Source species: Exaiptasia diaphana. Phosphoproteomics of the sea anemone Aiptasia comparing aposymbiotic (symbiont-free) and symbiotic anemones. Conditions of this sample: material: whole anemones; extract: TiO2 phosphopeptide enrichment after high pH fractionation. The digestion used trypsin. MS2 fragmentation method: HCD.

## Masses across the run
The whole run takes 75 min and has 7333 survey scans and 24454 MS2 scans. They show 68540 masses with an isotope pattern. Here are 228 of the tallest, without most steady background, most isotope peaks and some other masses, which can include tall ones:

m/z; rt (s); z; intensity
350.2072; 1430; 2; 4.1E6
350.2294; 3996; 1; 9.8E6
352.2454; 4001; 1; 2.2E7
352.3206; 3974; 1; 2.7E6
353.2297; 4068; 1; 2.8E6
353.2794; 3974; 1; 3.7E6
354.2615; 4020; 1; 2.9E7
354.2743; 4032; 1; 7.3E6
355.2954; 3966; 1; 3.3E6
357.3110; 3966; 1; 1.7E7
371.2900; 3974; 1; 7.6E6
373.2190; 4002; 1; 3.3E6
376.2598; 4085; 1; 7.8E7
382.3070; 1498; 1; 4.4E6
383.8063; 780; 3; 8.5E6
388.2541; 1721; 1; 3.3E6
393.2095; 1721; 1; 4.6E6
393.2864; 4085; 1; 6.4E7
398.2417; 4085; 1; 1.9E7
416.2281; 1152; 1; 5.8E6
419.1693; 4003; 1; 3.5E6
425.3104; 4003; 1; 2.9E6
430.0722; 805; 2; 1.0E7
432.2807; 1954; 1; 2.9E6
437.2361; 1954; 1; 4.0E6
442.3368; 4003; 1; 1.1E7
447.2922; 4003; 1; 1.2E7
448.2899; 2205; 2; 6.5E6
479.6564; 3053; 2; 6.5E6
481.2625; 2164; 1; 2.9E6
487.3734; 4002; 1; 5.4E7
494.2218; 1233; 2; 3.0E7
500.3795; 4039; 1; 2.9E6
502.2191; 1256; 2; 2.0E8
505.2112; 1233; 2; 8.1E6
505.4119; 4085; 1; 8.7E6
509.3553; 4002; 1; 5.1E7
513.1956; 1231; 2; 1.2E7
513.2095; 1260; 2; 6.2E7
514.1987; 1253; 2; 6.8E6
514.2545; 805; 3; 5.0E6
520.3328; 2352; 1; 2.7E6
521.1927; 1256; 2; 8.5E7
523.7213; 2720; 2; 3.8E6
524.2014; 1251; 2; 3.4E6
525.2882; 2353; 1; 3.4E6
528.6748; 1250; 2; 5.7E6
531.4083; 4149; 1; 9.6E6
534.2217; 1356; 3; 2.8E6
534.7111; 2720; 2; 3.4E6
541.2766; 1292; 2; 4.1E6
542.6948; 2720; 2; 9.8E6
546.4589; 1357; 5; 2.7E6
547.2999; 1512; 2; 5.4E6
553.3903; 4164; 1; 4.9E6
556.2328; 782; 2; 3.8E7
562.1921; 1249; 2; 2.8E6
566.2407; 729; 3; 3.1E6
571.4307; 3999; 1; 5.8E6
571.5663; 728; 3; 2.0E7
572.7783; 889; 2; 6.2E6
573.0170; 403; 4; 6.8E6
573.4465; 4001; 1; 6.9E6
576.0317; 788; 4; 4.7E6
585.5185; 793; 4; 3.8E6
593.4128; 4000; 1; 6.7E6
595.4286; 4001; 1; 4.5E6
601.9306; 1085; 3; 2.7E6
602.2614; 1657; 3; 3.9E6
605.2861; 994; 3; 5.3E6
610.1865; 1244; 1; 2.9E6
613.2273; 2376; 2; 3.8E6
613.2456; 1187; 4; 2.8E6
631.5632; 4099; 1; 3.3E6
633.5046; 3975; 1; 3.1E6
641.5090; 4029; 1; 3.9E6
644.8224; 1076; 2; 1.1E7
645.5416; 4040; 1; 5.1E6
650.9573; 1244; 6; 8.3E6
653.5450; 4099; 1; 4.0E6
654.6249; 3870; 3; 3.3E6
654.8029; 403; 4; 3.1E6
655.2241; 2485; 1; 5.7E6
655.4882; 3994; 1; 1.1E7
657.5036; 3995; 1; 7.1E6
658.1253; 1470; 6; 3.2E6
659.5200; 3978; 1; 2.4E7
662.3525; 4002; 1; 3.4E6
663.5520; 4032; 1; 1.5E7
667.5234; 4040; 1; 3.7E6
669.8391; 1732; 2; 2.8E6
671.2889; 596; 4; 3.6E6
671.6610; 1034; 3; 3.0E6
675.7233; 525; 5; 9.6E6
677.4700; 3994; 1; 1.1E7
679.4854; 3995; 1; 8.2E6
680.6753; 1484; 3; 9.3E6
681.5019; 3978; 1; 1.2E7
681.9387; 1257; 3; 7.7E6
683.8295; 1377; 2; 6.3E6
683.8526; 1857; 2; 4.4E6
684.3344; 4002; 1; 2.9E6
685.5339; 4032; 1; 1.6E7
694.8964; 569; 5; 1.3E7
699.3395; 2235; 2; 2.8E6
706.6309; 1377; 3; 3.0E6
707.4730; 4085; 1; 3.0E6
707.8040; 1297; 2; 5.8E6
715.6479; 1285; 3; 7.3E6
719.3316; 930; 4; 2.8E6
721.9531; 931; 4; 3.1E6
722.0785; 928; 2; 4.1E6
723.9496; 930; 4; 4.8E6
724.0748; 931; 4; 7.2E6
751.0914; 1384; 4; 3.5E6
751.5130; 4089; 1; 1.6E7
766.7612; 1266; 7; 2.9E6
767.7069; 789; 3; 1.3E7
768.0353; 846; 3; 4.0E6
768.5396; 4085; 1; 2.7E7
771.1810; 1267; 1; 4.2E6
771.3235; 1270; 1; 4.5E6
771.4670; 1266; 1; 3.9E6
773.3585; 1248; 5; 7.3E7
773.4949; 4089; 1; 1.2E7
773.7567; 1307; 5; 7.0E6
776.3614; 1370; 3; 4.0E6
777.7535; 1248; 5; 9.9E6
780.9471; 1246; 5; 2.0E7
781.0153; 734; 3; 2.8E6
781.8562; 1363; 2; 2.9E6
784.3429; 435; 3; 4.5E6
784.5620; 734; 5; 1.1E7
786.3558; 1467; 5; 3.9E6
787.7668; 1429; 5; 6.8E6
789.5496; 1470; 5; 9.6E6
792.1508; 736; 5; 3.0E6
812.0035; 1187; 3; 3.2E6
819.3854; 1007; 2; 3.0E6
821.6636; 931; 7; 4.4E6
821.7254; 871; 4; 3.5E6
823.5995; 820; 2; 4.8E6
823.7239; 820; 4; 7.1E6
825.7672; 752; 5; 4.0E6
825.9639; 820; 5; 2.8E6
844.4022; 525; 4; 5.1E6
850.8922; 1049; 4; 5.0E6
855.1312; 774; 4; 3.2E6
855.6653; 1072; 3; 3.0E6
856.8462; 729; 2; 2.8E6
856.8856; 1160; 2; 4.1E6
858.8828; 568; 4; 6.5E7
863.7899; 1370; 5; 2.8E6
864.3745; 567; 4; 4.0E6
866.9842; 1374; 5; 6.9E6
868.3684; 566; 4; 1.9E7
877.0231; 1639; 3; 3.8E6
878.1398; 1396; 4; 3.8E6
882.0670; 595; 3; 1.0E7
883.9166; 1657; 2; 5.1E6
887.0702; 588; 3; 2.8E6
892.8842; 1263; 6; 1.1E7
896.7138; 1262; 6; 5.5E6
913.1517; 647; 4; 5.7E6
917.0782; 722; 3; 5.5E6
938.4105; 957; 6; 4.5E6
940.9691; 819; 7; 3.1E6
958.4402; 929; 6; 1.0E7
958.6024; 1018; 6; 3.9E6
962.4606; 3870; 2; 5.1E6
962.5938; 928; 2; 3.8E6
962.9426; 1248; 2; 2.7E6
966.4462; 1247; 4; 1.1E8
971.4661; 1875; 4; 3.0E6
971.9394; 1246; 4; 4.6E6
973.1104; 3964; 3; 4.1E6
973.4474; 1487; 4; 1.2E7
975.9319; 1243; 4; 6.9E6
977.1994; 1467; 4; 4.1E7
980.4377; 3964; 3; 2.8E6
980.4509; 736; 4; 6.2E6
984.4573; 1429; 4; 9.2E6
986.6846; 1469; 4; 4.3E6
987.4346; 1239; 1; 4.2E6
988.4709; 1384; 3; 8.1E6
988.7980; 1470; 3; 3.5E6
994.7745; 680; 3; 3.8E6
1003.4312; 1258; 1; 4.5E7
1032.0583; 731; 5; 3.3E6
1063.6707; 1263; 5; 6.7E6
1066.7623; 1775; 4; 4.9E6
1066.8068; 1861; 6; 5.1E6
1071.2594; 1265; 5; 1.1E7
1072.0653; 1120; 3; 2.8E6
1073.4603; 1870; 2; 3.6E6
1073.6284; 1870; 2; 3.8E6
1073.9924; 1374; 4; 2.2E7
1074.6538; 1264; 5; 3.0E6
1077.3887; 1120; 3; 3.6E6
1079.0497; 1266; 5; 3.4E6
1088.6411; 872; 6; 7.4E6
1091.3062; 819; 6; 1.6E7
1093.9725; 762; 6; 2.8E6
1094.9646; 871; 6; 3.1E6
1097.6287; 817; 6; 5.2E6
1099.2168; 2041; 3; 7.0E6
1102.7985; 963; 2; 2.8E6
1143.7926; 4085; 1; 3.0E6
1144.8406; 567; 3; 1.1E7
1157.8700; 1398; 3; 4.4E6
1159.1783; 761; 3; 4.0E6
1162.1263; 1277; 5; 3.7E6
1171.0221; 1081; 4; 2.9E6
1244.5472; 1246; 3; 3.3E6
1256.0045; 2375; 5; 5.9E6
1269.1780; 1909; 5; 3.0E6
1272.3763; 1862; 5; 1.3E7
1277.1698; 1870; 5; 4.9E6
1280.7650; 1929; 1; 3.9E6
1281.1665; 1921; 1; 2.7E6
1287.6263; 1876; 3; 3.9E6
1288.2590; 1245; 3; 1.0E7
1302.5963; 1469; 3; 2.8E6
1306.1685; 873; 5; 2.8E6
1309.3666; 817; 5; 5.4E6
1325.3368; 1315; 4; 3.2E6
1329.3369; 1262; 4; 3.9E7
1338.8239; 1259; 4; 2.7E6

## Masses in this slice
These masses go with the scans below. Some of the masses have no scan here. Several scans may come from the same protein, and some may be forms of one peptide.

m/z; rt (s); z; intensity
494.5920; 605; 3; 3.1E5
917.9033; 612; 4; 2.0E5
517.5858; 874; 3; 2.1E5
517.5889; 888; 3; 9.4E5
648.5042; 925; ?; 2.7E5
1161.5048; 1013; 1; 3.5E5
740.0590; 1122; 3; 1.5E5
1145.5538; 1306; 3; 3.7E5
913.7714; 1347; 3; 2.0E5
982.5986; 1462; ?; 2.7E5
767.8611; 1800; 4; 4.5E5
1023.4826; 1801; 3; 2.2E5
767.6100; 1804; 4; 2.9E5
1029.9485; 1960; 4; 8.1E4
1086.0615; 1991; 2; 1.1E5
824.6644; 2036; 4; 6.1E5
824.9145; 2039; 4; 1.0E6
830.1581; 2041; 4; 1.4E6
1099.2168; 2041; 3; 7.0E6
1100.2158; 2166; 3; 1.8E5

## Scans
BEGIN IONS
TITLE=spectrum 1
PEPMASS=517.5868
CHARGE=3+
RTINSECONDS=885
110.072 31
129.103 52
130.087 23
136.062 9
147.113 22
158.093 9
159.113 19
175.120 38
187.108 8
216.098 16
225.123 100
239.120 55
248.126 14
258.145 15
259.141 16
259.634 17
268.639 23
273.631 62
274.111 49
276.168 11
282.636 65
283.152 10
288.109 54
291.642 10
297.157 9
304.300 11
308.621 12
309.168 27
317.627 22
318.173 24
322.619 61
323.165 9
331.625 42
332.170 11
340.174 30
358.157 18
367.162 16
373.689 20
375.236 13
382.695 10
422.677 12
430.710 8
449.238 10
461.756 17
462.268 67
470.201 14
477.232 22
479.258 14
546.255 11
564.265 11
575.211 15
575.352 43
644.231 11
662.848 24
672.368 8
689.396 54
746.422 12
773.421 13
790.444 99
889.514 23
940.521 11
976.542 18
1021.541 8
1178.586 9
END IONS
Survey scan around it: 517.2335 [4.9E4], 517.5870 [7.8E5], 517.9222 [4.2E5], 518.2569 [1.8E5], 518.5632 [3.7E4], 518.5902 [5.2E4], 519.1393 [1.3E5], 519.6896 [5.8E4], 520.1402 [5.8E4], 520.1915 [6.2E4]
Fragment matches: 175.120 = y_1+; 276.168 = y_2+; 375.236 = y_3+; 462.268 = y_4+; 575.352 = y_5+; 689.396 = y_6+; 790.444 = y_7+; 889.514 = y_8+; 976.542 = y_9+; 575.211 = b_5+; 288.109 = b_5++; 331.625 = b_6++; 158.093 = y_1-NH3+; 259.141 = y_2-NH3+; 672.368 = y_6-NH3+; 773.421 = y_7-NH3+; 283.152 = b_3-H3PO4+; 340.174 = b_4-H3PO4+; 477.232 = b_5-H3PO4+; 239.120 = b_5-H3PO4++; 564.265 = b_6-H3PO4+; 644.231 = b_6-H2O+; 282.636 = b_6-H3PO4++; 322.619 = b_6-H2O++; 332.170 = b_7-H3PO4++; 382.695 = b_8-H3PO4++; 422.677 = b_8-H2O++; 159.113 = internal SV-CO; 187.108 = internal SV; 216.098 = internal TN; 110.072 = immonium H
Likeliest peptide: RGS(ph)GHSVTNLSVTR
How sure: 0.99

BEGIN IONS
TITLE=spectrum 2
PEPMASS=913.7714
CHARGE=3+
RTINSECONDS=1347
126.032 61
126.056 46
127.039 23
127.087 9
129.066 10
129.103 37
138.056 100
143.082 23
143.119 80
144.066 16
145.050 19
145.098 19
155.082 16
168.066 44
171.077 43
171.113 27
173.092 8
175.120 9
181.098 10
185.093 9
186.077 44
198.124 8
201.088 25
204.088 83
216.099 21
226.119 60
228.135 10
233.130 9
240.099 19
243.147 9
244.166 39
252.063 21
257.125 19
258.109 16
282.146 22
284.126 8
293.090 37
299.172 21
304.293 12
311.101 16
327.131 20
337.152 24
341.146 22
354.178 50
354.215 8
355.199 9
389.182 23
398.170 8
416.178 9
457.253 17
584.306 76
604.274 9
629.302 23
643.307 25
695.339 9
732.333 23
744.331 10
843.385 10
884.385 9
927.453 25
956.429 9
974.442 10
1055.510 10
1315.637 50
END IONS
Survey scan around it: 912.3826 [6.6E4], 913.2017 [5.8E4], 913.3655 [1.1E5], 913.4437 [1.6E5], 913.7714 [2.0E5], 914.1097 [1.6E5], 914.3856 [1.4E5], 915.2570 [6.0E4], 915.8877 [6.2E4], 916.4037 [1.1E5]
Fragment matches: 244.166 = y_2+; 584.306 = y_5+; 927.453 = y_8+; 1055.510 = y_9+; 1315.637 = y_11+; 201.088 = b_2+; 643.307 = b_6+; 843.385 = b_8+; 129.103 = y_1-H2O+; 354.215 = y_3-H2O+; 355.199 = y_3-NH3+; 695.339 = y_6-NH3+; 282.146 = b_3-H2O+; 173.092 = a_2+
Likeliest peptide: EAVQSQEAVQPQQPYQSQQPDQPK at M+1
How sure: 0.75
Competing matches: EAVQSQEAVQ(deam)PQQPYQSQQPDQPK [0.05]; EAVQSQEAVQPQ(deam)QPYQSQQPDQPK [0.05]

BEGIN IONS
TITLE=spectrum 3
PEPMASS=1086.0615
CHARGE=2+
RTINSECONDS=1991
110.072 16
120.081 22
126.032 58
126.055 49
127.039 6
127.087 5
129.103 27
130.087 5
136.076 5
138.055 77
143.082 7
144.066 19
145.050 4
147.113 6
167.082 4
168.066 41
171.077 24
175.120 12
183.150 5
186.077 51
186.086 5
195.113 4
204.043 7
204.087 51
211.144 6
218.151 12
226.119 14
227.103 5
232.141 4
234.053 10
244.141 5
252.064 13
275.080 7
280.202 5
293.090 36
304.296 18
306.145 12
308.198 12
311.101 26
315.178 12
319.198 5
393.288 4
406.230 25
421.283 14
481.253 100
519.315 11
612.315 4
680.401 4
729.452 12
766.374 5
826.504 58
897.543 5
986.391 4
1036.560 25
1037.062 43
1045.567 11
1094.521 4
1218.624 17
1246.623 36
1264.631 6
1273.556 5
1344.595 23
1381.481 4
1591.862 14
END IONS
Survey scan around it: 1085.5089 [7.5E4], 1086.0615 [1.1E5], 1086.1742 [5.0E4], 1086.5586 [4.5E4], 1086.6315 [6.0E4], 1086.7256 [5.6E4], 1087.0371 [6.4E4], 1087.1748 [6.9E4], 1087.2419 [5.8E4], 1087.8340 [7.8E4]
Fragment matches: 147.113 = y_1+; 218.151 = y_2+; 319.198 = y_3+; 406.230 = y_4+; 519.315 = y_5+; 729.452 = y_7+; 826.504 = y_8+; 897.543 = y_9+; 1591.862 = y_16+; 244.141 = b_2+; 315.178 = b_3+; 1273.556 = b_12+; 1344.595 = b_13+; 129.103 = y_1-H2O+; 130.087 = y_1-NH3+; 481.253 = b_5-H3PO4+; 1246.623 = b_13-H3PO4+; 1036.560 = parent-H3PO4++; 308.198 = internal PPL; 421.283 = internal PPLI; 1037.062 = parent-H3PO4++ 13C
Likeliest peptide: SRAPS(ph)PPASNEVAPPLISTAK at M+1
How sure: 0.85

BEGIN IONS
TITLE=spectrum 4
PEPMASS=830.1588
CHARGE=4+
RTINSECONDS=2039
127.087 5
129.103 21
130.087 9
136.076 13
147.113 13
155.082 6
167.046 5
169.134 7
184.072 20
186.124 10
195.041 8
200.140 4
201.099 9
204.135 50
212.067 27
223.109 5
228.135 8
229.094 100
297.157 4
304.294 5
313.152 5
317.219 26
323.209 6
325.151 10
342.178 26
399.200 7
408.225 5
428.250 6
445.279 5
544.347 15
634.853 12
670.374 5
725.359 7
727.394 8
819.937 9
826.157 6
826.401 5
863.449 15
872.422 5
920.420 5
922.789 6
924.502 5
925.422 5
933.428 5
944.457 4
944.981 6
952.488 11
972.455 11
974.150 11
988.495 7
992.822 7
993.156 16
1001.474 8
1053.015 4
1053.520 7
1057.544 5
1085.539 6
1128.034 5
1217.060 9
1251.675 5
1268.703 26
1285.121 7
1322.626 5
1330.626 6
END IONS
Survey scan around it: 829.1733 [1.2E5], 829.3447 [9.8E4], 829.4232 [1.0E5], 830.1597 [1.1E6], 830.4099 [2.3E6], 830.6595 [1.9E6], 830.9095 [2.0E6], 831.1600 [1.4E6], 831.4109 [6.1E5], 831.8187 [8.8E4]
Fragment matches: no ion series assigned
Likeliest peptide: unassigned

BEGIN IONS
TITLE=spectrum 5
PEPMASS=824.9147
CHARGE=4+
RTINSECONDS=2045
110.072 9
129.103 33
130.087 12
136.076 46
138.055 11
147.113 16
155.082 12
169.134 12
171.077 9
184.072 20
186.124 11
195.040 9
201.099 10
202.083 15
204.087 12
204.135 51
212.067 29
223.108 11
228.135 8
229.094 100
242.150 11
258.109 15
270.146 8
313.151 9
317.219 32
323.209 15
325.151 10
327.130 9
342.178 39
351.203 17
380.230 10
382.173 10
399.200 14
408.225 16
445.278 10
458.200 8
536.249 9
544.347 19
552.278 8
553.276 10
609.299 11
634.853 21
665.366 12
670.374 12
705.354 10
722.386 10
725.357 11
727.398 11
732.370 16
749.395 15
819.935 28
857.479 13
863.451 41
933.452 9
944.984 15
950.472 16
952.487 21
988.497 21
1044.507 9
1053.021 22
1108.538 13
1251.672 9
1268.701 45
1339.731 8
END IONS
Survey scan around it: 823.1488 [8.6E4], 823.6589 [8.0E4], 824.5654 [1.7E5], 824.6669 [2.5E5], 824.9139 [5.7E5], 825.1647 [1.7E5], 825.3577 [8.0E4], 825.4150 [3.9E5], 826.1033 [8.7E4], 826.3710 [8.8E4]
Fragment matches: 147.113 = y_1+; 204.135 = y_2+; 317.219 = y_3+; 445.278 = y_4+; 544.347 = y_5+; 857.479 = y_8+; 1268.701 = y_12+; 634.853 = y_12++; 1339.731 = y_13+; 670.374 = y_13++; 727.398 = y_14++; 819.935 = y_16++; 863.451 = y_17++; 944.984 = y_18++; 988.497 = y_19++; 1053.021 = y_20++; 229.094 = b_2+; 342.178 = b_3+; 399.200 = b_4+; 553.276 = b_6+; 749.395 = b_8+; 950.472 = b_10+; 129.103 = y_1-H2O+; 130.087 = y_1-NH3+; 186.124 = y_2-H2O+; 1251.672 = y_12-NH3+; 1044.507 = y_20-NH3++; 1108.538 = y_21-NH3++; 212.067 = b_2-NH3+; 325.151 = b_3-NH3+; 382.173 = b_4-NH3+; 536.249 = b_6-NH3+; 732.370 = b_8-NH3+; 933.452 = b_10-NH3+; 201.099 = a_2+; 155.082 = internal GP; 184.072 = internal SN-H2O; 202.083 = internal SN; 228.135 = internal NI; 242.150 = internal IQ; 258.109 = internal QE; 270.146 = internal APT; 351.203 = internal PGPV; 552.278 = internal PGPVSN; 136.076 = immonium Y
Likeliest peptide: NNIGPGPVSNIQESYSGQNAPTGRPTDVQIGK at M+1
How sure: 0.95

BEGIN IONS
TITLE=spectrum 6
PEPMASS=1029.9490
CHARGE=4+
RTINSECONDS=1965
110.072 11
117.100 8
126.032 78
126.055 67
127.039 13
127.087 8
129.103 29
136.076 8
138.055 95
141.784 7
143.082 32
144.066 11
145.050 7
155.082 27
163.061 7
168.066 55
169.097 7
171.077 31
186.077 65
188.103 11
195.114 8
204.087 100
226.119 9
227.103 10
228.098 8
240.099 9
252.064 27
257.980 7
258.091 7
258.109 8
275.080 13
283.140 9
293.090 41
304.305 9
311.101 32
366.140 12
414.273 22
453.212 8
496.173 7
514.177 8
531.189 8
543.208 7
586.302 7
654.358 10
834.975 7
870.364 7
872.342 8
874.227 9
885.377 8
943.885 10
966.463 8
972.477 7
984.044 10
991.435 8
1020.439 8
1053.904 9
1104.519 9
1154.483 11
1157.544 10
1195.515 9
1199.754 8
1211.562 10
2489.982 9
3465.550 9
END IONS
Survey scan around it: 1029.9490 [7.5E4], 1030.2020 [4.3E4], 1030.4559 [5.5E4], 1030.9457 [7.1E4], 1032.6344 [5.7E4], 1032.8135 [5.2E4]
Fragment matches: no ion series assigned
Likeliest peptide: no peptide assigned

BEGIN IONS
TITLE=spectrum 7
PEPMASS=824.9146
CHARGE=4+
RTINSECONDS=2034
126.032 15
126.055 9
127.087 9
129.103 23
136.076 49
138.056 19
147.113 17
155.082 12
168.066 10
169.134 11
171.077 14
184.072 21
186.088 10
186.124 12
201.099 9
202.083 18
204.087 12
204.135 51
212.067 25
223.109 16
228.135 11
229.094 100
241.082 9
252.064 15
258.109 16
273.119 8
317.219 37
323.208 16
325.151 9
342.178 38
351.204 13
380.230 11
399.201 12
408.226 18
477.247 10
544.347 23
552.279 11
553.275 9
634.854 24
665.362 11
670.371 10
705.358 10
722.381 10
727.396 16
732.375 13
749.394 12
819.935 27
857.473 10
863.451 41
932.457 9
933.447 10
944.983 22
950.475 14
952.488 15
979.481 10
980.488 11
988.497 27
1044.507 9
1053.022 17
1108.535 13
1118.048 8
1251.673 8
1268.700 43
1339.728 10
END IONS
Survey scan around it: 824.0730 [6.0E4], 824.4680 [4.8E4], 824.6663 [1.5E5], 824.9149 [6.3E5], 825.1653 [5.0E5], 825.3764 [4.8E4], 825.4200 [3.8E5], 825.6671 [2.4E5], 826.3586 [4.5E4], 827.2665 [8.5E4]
Fragment matches: 147.113 = y_1+; 204.135 = y_2+; 317.219 = y_3+; 544.347 = y_5+; 857.473 = y_8+; 1268.700 = y_12+; 634.854 = y_12++; 1339.728 = y_13+; 670.371 = y_13++; 727.396 = y_14++; 819.935 = y_16++; 863.451 = y_17++; 944.983 = y_18++; 988.497 = y_19++; 1053.022 = y_20++; 229.094 = b_2+; 342.178 = b_3+; 399.201 = b_4+; 553.275 = b_6+; 749.394 = b_8+; 950.475 = b_10+; 129.103 = y_1-H2O+; 186.124 = y_2-H2O+; 1251.673 = y_12-NH3+; 1044.507 = y_20-NH3++; 1108.535 = y_21-NH3++; 212.067 = b_2-NH3+; 325.151 = b_3-NH3+; 732.375 = b_8-NH3+; 932.457 = b_10-H2O+; 933.447 = b_10-NH3+; 201.099 = a_2+; 127.087 = internal GP-CO; 155.082 = internal GP; 184.072 = internal SN-H2O; 186.088 = internal GQ; 202.083 = internal SN; 228.135 = internal NI; 258.109 = internal QE; 273.119 = internal SGQ; 351.204 = internal PGPV; 552.279 = internal PGPVSN; 136.076 = immonium Y
Likeliest peptide: NNIGPGPVSNIQESYSGQNAPTGRPTDVQIGK at M+1
How sure: 0.98

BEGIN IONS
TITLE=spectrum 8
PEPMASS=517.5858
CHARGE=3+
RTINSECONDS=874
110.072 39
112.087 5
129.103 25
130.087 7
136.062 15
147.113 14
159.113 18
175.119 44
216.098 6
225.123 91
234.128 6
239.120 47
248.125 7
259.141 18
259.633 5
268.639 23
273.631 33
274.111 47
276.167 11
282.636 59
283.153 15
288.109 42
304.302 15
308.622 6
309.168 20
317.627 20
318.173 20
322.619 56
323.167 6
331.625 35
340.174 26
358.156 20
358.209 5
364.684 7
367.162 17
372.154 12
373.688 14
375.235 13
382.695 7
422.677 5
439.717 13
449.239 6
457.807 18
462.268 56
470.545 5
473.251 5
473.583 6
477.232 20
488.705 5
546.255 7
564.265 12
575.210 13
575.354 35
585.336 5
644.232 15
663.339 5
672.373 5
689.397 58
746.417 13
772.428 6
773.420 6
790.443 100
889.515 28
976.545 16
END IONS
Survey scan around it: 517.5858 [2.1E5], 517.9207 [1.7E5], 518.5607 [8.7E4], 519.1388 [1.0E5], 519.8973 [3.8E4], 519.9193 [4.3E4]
The same precursor as scan 1 and at about the same time. The peaks in common include that scan's y_2+, y_3+, y_4+, y_5+, y_6+, y_7+, y_8+ and y_9+.
Fragment matches: 175.119 = y_1+; 276.167 = y_2+; 375.235 = y_3+; 462.268 = y_4+; 575.354 = y_5+; 689.397 = y_6+; 790.443 = y_7+; 889.515 = y_8+; 976.545 = y_9+; 575.210 = b_5+; 288.109 = b_5++; 331.625 = b_6++; 488.705 = b_9++; 259.141 = y_2-NH3+; 358.209 = y_3-NH3+; 672.373 = y_6-NH3+; 772.428 = y_7-H2O+; 773.420 = y_7-NH3+; 283.153 = b_3-H3PO4+; 340.174 = b_4-H3PO4+; 477.232 = b_5-H3PO4+; 239.120 = b_5-H3PO4++; 564.265 = b_6-H3PO4+; 644.232 = b_6-H2O+; 282.636 = b_6-H3PO4++; 322.619 = b_6-H2O++; 663.339 = b_7-H3PO4+; 372.154 = b_7-H2O++; 382.695 = b_8-H3PO4++; 422.677 = b_8-H2O++; 439.717 = b_9-H3PO4++; 216.098 = internal TN; 110.072 = immonium H; 112.087 = immonium R-NH3
Likeliest peptide: RGS(ph)GHSVTNLSVTR
How sure: 0.99

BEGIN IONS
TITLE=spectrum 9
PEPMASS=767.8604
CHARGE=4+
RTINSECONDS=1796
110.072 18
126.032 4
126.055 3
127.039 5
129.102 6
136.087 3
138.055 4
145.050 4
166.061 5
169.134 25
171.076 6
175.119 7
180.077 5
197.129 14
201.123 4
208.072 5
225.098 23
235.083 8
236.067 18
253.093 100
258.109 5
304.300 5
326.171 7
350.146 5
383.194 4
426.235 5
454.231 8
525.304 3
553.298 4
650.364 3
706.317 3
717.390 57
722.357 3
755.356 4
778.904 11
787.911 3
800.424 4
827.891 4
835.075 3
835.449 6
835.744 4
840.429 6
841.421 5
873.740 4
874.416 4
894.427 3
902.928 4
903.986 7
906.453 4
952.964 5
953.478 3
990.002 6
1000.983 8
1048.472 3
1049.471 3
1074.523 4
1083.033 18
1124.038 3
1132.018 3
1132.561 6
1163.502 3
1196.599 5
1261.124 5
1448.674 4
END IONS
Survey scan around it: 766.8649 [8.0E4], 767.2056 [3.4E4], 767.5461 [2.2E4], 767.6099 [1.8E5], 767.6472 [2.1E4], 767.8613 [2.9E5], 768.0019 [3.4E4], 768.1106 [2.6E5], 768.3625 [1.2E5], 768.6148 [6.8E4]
Fragment matches: 175.119 = y_1+; 717.390 = y_7+; 827.891 = y_15++; 952.964 = y_17++; 1132.018 = y_21++; 873.740 = y_25+++; 253.093 = b_2+; 350.146 = b_3+; 706.317 = b_7+; 1048.472 = b_11+; 1163.502 = b_12+; 800.424 = y_8-H3PO4+; 778.904 = y_15-H3PO4++; 835.449 = y_16-H3PO4++; 903.986 = y_17-H3PO4++; 990.002 = y_19-H3PO4++; 1083.033 = y_21-H3PO4++; 1132.561 = y_22-H3PO4++; 1196.599 = y_24-H3PO4++; 1261.124 = y_25-H3PO4++; 235.083 = b_2-H2O+; 225.098 = a_2+; 169.134 = internal PV-CO; 197.129 = internal PV; 201.123 = internal LS; 258.109 = internal EGA; 326.171 = internal PVE; 383.194 = internal PVEG; 454.231 = internal PVEGA; 553.298 = internal PVEGAV; 110.072 = immonium H; 1049.471 = b_11+ 13C
Likeliest peptide: DHPVEGAVGEGDHIEEVSGRVT(ph)PSGTLSR at M+1
How sure: 0.85
Competing matches: DHPVEGAVGEGDHIEEVS(ph)GRVTPSGTLSR at M+1 [0.15]

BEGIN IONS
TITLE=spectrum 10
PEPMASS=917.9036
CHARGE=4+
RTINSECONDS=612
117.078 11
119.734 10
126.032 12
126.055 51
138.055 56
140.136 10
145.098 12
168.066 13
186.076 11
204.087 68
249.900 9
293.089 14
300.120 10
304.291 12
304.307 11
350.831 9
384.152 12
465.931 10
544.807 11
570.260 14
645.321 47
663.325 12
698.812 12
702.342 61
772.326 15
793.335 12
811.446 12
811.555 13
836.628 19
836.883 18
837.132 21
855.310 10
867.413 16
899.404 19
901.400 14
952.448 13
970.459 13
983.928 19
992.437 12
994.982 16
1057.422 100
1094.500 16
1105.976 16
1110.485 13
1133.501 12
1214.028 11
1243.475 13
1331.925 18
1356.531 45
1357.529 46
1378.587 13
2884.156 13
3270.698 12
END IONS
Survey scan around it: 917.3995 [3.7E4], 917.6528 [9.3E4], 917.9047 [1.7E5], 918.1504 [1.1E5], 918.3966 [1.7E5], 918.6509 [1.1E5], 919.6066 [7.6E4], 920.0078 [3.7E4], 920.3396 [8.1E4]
Fragment matches: 663.325 = y_5+; 702.342 = y_12++; 645.321 = y_5-H2O+; 970.459 = y_8-H2O+
Likeliest peptide: YSDSSTSINLSDTWSESSDSDSIQSPLDDRNMK at M+1
How sure: 0.55

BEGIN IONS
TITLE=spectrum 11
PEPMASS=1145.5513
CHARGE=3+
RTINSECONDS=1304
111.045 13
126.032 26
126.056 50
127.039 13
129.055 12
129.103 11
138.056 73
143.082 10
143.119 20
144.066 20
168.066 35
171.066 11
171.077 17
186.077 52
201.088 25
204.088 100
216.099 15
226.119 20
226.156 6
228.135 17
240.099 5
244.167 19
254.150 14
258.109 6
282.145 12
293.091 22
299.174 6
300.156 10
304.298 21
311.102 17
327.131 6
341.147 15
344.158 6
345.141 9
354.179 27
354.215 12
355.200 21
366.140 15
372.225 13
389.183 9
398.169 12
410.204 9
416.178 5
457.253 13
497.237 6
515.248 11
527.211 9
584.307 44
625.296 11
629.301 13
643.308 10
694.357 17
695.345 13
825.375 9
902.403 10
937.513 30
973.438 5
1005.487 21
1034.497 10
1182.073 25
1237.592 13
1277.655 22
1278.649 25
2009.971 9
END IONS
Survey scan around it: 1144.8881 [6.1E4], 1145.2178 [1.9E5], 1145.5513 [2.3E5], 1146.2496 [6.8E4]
Fragment matches: 244.167 = y_2+; 372.225 = y_3+; 584.307 = y_5+; 937.513 = y_8+; 1277.655 = y_11+; 2009.971 = y_17+; 1005.487 = y_17++; 1182.073 = y_20++; 201.088 = b_2+; 300.156 = b_3+; 515.248 = b_5+; 643.308 = b_6+; 129.103 = y_1-H2O+; 226.156 = y_2-H2O+; 354.215 = y_3-H2O+; 355.200 = y_3-NH3+; 694.357 = y_6-H2O+; 695.345 = y_6-NH3+; 1237.592 = y_21-NH3++; 282.145 = b_3-H2O+; 410.204 = b_4-H2O+; 497.237 = b_5-H2O+; 625.296 = b_6-H2O+; 825.375 = b_8-H2O+; 299.174 = internal AVQ; 327.131 = internal SQE-H2O; 341.147 = internal QPD; 344.158 = internal QSQ; 345.141 = internal SQE; 354.179 = internal QPQ; 389.183 = internal QPY; 416.178 = internal SQEA; 1278.649 = y_11+ 13C
Likeliest peptide: EAVQSQEAVQPQQPYQ(deam)SQQPDQPKQPDQPK at M+2
How sure: 0.30
Competing matches: EAVQSQEAVQPQQPYQSQ(deam)QPDQPKQPDQPK at M+2 [0.25]; EAVQSQEAVQPQQPYQSQQ(deam)PDQPKQPDQPK at M+2 [0.25]; EAVQSQEAVQPQQPYQSQQPDQ(deam)PKQPDQPK at M+2 [0.10]

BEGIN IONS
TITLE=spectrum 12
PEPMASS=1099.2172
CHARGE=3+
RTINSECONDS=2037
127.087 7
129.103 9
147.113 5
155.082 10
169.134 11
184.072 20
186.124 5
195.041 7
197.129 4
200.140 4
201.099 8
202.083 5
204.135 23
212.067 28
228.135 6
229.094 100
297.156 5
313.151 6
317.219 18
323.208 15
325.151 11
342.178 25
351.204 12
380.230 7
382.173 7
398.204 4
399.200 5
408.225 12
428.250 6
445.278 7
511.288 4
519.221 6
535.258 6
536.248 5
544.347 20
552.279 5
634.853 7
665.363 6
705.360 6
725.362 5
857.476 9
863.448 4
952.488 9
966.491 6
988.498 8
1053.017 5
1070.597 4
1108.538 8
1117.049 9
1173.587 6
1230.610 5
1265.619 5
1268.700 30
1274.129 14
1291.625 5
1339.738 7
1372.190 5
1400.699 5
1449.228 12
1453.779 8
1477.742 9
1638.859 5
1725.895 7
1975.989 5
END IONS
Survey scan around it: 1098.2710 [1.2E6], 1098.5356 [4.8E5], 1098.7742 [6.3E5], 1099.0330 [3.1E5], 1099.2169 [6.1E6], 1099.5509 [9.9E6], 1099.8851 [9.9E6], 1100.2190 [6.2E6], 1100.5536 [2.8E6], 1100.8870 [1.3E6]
Fragment matches: 147.113 = y_1+; 204.135 = y_2+; 317.219 = y_3+; 445.278 = y_4+; 544.347 = y_5+; 857.476 = y_8+; 1070.597 = y_10+; 1268.700 = y_12+; 634.853 = y_12++; 1339.738 = y_13+; 1453.779 = y_14+; 1638.859 = y_16+; 1725.895 = y_17+; 863.448 = y_17++; 1975.989 = y_19+; 988.498 = y_19++; 1053.017 = y_20++; 1117.049 = y_21++; 1173.587 = y_22++; 1230.610 = y_23++; 1274.129 = y_24++; 1372.190 = y_26++; 1400.699 = y_27++; 1449.228 = y_28++; 1477.742 = y_29++; 229.094 = b_2+; 342.178 = b_3+; 399.200 = b_4+; 129.103 = y_1-H2O+; 186.124 = y_2-H2O+; 428.250 = y_4-NH3+; 1108.538 = y_21-NH3++; 1265.619 = y_24-NH3++; 212.067 = b_2-NH3+; 325.151 = b_3-NH3+; 382.173 = b_4-NH3+; 535.258 = b_6-H2O+; 536.248 = b_6-NH3+; 201.099 = a_2+; 127.087 = internal GP-CO; 155.082 = internal GP; 169.134 = internal PV-CO; 184.072 = internal SN-H2O; 197.129 = internal PV; 200.140 = internal NI-CO; 202.083 = internal SN; 228.135 = internal NI; 351.204 = internal PGPV; 398.204 = internal PVSN; 511.288 = internal PVSNI; 552.279 = internal PGPVSN
Likeliest peptide: NNIGPGPVSNIQESYSGQNAPTGRPTDVQIGK
How sure: 0.99

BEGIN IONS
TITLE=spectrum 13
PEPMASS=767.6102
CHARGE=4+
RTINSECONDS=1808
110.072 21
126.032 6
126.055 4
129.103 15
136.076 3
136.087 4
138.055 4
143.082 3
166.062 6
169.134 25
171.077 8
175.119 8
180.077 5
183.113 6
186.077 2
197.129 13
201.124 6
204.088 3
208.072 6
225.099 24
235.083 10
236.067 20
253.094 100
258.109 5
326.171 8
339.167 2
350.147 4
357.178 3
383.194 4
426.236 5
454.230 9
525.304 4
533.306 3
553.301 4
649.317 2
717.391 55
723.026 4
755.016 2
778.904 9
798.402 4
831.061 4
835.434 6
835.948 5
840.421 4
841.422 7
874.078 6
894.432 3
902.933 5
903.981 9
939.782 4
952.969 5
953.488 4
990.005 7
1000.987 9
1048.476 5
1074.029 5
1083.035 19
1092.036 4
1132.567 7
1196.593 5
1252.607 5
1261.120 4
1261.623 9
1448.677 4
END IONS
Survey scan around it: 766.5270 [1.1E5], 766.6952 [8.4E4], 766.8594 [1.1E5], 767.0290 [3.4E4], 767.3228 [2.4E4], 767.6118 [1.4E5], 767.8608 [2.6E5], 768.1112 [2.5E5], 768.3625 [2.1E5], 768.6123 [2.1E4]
Fragment matches: 175.119 = y_1+; 533.306 = y_5+; 717.391 = y_7+; 649.317 = y_12++; 952.969 = y_17++; 755.016 = y_21+++; 253.094 = b_2+; 350.147 = b_3+; 1048.476 = b_11+; 778.904 = y_15-H3PO4++; 903.981 = y_17-H3PO4++; 990.005 = y_19-H3PO4++; 1083.035 = y_21-H3PO4++; 1132.567 = y_22-H3PO4++; 1196.593 = y_24-H3PO4++; 1261.120 = y_25-H3PO4++; 235.083 = b_2-H2O+; 225.099 = a_2+; 169.134 = internal PV-CO; 183.113 = internal VT-H2O; 197.129 = internal PV; 201.124 = internal VT; 258.109 = internal EGA; 326.171 = internal PVE; 357.178 = internal VEGA; 383.194 = internal PVEG; 454.230 = internal PVEGA; 553.301 = internal PVEGAV; 110.072 = immonium H; 1261.623 = y_25-H3PO4++ 13C
Likeliest peptide: DHPVEGAVGEGDHIEEVS(ph)GRVTPSGTLSR
How sure: 0.50
Competing matches: DHPVEGAVGEGDHIEEVSGRVT(ph)PSGTLSR [0.45]

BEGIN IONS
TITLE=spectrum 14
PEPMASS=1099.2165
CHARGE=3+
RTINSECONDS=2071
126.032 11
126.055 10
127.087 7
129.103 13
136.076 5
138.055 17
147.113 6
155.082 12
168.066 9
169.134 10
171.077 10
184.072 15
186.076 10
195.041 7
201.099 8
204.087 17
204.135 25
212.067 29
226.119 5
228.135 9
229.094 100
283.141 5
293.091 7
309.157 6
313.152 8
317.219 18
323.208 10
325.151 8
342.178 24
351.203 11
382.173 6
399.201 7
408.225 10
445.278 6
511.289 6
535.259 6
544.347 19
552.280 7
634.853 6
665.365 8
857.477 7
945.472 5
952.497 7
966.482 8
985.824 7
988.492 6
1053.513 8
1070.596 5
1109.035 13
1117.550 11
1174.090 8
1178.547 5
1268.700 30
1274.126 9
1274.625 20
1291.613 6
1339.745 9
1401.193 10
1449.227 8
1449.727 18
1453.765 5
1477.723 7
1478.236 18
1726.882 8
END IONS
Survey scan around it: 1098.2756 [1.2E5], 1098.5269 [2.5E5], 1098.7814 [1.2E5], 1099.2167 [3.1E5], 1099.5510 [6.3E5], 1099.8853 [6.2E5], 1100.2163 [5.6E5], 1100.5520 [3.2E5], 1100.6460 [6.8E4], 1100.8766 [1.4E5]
The same precursor as scan 12. Recurring here: scan 12's y_8+, y_10+, y_12+, y_12++, y_13+, y_19++, y_24++ and y_28++.
Fragment matches: 147.113 = y_1+; 204.135 = y_2+; 317.219 = y_3+; 445.278 = y_4+; 544.347 = y_5+; 857.477 = y_8+; 1070.596 = y_10+; 1268.700 = y_12+; 634.853 = y_12++; 1339.745 = y_13+; 988.492 = y_19++; 1274.126 = y_24++; 1449.227 = y_28++; 229.094 = b_2+; 342.178 = b_3+; 399.201 = b_4+; 129.103 = y_1-H2O+; 212.067 = b_2-NH3+; 325.151 = b_3-NH3+; 382.173 = b_4-NH3+; 535.259 = b_6-H2O+; 201.099 = a_2+; 127.087 = internal GP-CO; 155.082 = internal GP; 228.135 = internal NI; 283.141 = internal NAP; 309.157 = internal GPGP; 351.203 = internal PGPV; 511.289 = internal PVSNI; 552.280 = internal PGPVSN; 136.076 = immonium Y; 1274.625 = y_24++ 13C; 1449.727 = y_28++ 13C
Likeliest peptide: NNIGPGPVSNIQESYSGQNAPTGRPTDVQIGK
How sure: 0.90

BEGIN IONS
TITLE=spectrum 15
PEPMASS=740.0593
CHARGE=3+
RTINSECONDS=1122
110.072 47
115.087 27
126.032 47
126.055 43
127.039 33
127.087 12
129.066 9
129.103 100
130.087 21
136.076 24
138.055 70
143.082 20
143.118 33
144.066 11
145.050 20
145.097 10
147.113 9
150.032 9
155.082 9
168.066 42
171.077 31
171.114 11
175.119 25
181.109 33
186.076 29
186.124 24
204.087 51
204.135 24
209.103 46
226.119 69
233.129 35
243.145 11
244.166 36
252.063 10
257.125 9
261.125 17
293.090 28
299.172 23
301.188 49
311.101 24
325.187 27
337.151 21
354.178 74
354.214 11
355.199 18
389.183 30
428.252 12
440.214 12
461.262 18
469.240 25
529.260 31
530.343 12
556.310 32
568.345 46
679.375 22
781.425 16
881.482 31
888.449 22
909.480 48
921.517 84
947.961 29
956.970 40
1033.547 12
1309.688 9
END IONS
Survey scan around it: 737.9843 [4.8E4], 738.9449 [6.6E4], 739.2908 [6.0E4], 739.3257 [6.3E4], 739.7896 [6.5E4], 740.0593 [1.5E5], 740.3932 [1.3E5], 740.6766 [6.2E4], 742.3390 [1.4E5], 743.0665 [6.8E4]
Fragment matches: 147.113 = y_1+; 244.166 = y_2+; 568.345 = y_5+; 921.517 = y_8+; 461.262 = y_8++; 1309.688 = y_11+; 428.252 = b_4+; 556.310 = b_5+; 781.425 = b_7+; 909.480 = b_8+; 129.103 = y_1-H2O+; 130.087 = y_1-NH3+; 354.214 = y_3-H2O+; 355.199 = y_3-NH3+; 679.375 = y_6-NH3+; 301.188 = a_3+; 881.482 = a_8+; 299.172 = internal AVQ; 325.187 = internal VQP; 354.178 = internal QPQ; 389.183 = internal QPY; 136.076 = immonium Y
Likeliest peptide: KEAVQPQQPYQPQQPVQPK
How sure: 0.90

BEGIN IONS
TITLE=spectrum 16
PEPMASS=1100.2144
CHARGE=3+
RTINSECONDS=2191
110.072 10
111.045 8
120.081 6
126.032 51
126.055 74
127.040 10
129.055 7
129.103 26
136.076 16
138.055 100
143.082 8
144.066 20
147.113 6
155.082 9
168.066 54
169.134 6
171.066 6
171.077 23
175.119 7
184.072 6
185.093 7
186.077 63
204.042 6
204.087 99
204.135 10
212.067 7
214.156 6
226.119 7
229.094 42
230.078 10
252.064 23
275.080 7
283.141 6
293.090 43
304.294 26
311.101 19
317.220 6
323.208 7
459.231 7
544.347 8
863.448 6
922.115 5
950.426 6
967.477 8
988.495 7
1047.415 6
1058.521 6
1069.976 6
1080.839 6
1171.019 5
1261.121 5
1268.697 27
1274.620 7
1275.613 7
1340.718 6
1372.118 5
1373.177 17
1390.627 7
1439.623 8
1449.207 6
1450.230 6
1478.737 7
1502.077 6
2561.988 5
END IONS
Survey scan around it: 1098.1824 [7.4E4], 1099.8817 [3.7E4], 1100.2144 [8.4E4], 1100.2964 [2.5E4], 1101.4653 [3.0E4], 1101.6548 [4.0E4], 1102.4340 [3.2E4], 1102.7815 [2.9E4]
Fragment matches: 147.113 = y_1+; 204.135 = y_2+; 317.220 = y_3+; 544.347 = y_5+; 1268.697 = y_12+; 863.448 = y_17++; 988.495 = y_19++; 1274.620 = y_24++; 229.094 = b_2+; 129.103 = y_1-H2O+; 212.067 = b_2-NH3+; 136.076 = immonium Y
Likeliest peptide: NNIGPGPVSN(deam)IQESYSGQNAPTGRPTDVQIGK at M+2
How sure: 0.65
Competing matches: NNIGPGPVSNIQ(deam)ESYSGQNAPTGRPTDVQIGK at M+2 [0.15]; NNIGPGPVSNIQESYSGQNAPTGRPTDVQIGK at M+3 [0.05]

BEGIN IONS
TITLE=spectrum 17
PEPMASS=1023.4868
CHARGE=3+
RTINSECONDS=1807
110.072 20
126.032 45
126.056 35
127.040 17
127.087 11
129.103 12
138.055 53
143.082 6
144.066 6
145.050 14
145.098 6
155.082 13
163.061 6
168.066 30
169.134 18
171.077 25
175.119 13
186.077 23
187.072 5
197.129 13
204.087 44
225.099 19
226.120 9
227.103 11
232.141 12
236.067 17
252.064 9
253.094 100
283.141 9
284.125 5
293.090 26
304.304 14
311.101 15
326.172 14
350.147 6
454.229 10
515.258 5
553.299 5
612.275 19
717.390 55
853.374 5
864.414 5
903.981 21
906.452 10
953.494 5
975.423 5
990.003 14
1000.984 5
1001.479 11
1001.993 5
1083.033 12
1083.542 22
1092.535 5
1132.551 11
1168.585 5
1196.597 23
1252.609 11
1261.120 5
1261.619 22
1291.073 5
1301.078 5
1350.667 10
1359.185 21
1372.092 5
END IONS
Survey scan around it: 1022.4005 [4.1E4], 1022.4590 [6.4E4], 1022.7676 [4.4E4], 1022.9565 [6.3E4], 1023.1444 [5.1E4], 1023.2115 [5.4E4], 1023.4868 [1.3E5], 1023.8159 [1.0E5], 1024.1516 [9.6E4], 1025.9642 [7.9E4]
Fragment matches: 175.119 = y_1+; 717.390 = y_7+; 253.094 = b_2+; 350.147 = b_3+; 903.981 = y_17-H3PO4++; 1001.479 = y_18-H2O++; 990.003 = y_19-H3PO4++; 1083.033 = y_21-H3PO4++; 1132.551 = y_22-H3PO4++; 1196.597 = y_24-H3PO4++; 1261.120 = y_25-H3PO4++; 1301.078 = y_25-H2O++; 1359.185 = y_27-H3PO4++; 225.099 = a_2+; 326.172 = internal PVE; 454.229 = internal PVEGA; 553.299 = internal PVEGAV; 110.072 = immonium H; 1083.542 = y_21-H3PO4++ 13C; 1261.619 = y_25-H3PO4++ 13C
Likeliest peptide: DHPVEGAVGEGDHIEEVSGRVT(ph)PSGTLSR at M+1
How sure: 0.60
Competing matches: DHPVEGAVGEGDHIEEVS(ph)GRVTPSGTLSR at M+1 [0.25]

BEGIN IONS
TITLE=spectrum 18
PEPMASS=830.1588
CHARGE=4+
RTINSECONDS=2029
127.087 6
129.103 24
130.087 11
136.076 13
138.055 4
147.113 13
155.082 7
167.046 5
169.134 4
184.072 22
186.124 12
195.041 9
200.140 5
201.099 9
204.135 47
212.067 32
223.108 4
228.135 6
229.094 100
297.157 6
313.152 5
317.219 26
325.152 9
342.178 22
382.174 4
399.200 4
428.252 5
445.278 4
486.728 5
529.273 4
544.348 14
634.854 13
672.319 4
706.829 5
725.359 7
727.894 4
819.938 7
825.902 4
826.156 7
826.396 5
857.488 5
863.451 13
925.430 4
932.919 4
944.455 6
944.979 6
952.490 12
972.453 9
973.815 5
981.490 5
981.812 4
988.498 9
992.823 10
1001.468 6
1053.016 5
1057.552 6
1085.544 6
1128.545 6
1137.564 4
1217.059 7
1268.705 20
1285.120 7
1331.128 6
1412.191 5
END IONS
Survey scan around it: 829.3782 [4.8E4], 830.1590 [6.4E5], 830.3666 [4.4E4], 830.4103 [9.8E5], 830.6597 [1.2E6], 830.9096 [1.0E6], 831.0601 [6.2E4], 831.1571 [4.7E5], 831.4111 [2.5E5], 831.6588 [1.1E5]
Fragment matches: no ion series assigned
Likeliest peptide: no peptide assigned

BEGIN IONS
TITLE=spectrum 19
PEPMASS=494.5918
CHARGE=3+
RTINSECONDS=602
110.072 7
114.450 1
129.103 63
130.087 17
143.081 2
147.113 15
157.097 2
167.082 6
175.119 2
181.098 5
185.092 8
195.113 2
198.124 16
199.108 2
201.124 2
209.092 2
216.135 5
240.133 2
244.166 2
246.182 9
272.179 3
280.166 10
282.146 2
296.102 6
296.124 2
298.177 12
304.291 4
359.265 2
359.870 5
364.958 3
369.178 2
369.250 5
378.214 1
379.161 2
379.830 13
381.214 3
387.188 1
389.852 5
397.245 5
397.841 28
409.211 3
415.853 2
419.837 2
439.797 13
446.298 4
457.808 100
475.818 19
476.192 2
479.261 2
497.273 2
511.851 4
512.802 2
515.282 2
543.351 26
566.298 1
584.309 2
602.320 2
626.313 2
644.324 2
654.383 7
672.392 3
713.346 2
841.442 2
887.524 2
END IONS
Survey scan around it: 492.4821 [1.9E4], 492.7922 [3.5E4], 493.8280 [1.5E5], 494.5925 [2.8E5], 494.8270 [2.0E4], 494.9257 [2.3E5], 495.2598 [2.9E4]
Fragment matches: 147.113 = y_1+; 246.182 = y_2+; 359.265 = y_3+; 446.298 = y_4+; 543.351 = y_5+; 272.179 = y_5++; 672.392 = y_6+; 887.524 = y_8+; 296.102 = b_2+; 129.103 = y_1-H2O+; 130.087 = y_1-NH3+; 654.383 = y_6-H2O+; 198.124 = b_2-H3PO4+; 476.192 = b_4-H2O+; 497.273 = b_5-H3PO4+; 584.309 = b_6-H3PO4+; 841.442 = b_8-H3PO4+; 280.166 = internal PSL-H2O; 298.177 = internal PSL; 387.188 = internal PTTS; 397.245 = internal PSLV; 515.282 = internal PTTSK; 644.324 = internal PTTSKE
Likeliest peptide: KS(ph)PTTSKEPSLVK
How sure: 0.75
Competing matches: KSPTTS(ph)KEPSLVK [0.15]; KSPT(ph)TSKEPSLVK [0.05]

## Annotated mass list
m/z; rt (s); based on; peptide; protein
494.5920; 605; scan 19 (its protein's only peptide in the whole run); KS(ph)PTTSKEPSLVK (site uncertain); KICSTOR complex protein SZT2 (A0A913XYJ2) (rests on one peptide)
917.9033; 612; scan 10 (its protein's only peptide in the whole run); YSDSSTSINLSDTWSESSDSDSIQSPLDDRNMK at M+1 (uncertain); RING-type domain-containing protein (A0A913XPE4), if the peptide is right (rests on one peptide)
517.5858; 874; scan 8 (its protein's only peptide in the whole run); RGS(ph)GHSVTNLSVTR; Uncharacterized protein (A0A913YMR2) (rests on one peptide)
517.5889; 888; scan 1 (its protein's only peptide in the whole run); RGS(ph)GHSVTNLSVTR; Uncharacterized protein (A0A913YMR2) (rests on one peptide)
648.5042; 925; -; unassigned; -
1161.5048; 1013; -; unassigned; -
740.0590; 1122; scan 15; KEAVQPQQPYQPQQPVQPK; ShKT domain-containing protein (A0A913YFX2)
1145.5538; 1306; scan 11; EAVQSQEAVQPQQPYQ(deam)SQQPDQPKQPDQPK at M+2 (uncertain); ShKT domain-containing protein (A0A913YFX2)
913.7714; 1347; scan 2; EAVQSQEAVQPQQPYQSQQPDQPK at M+1 (uncertain); ShKT domain-containing protein (A0A913YFX2)
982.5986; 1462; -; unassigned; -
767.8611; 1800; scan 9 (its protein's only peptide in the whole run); DHPVEGAVGEGDHIEEVSGRVT(ph)PSGTLSR at M+1 (site uncertain); Rho GTPase-activating protein 39-like (A0A913X1T5) (rests on one peptide)
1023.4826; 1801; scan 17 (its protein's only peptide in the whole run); DHPVEGAVGEGDHIEEVSGRVT(ph)PSGTLSR at M+1 (site uncertain); Rho GTPase-activating protein 39-like (A0A913X1T5) (rests on one peptide)
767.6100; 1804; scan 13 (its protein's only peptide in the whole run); DHPVEGAVGEGDHIEEVS(ph)GRVTPSGTLSR (site uncertain); Rho GTPase-activating protein 39-like (A0A913X1T5) (rests on one peptide)
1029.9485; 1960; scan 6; unassigned; -
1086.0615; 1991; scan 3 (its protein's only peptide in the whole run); SRAPS(ph)PPASNEVAPPLISTAK at M+1; AAA+ ATPase domain-containing protein (A0A913YN07) (rests on one peptide)
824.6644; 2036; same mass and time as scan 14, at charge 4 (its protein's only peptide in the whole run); NNIGPGPVSNIQESYSGQNAPTGRPTDVQIGK; Neuroglian-like (A0A913YNL4) (rests on one peptide)
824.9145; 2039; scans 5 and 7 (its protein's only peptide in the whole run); NNIGPGPVSNIQESYSGQNAPTGRPTDVQIGK at M+1; Neuroglian-like (A0A913YNL4) (rests on one peptide)
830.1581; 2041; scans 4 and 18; unassigned; -
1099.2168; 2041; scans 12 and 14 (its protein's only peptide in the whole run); NNIGPGPVSNIQESYSGQNAPTGRPTDVQIGK; Neuroglian-like (A0A913YNL4) (rests on one peptide)
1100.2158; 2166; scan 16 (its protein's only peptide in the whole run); NNIGPGPVSN(deam)IQESYSGQNAPTGRPTDVQIGK at M+2 (uncertain); Neuroglian-like (A0A913YNL4) (rests on one peptide)

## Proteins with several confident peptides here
- Scans 2, 11 and 15: 3 peptides of ShKT domain-containing protein (A0A913YFX2). These scans cover residues 427-475 of its 1184 residues.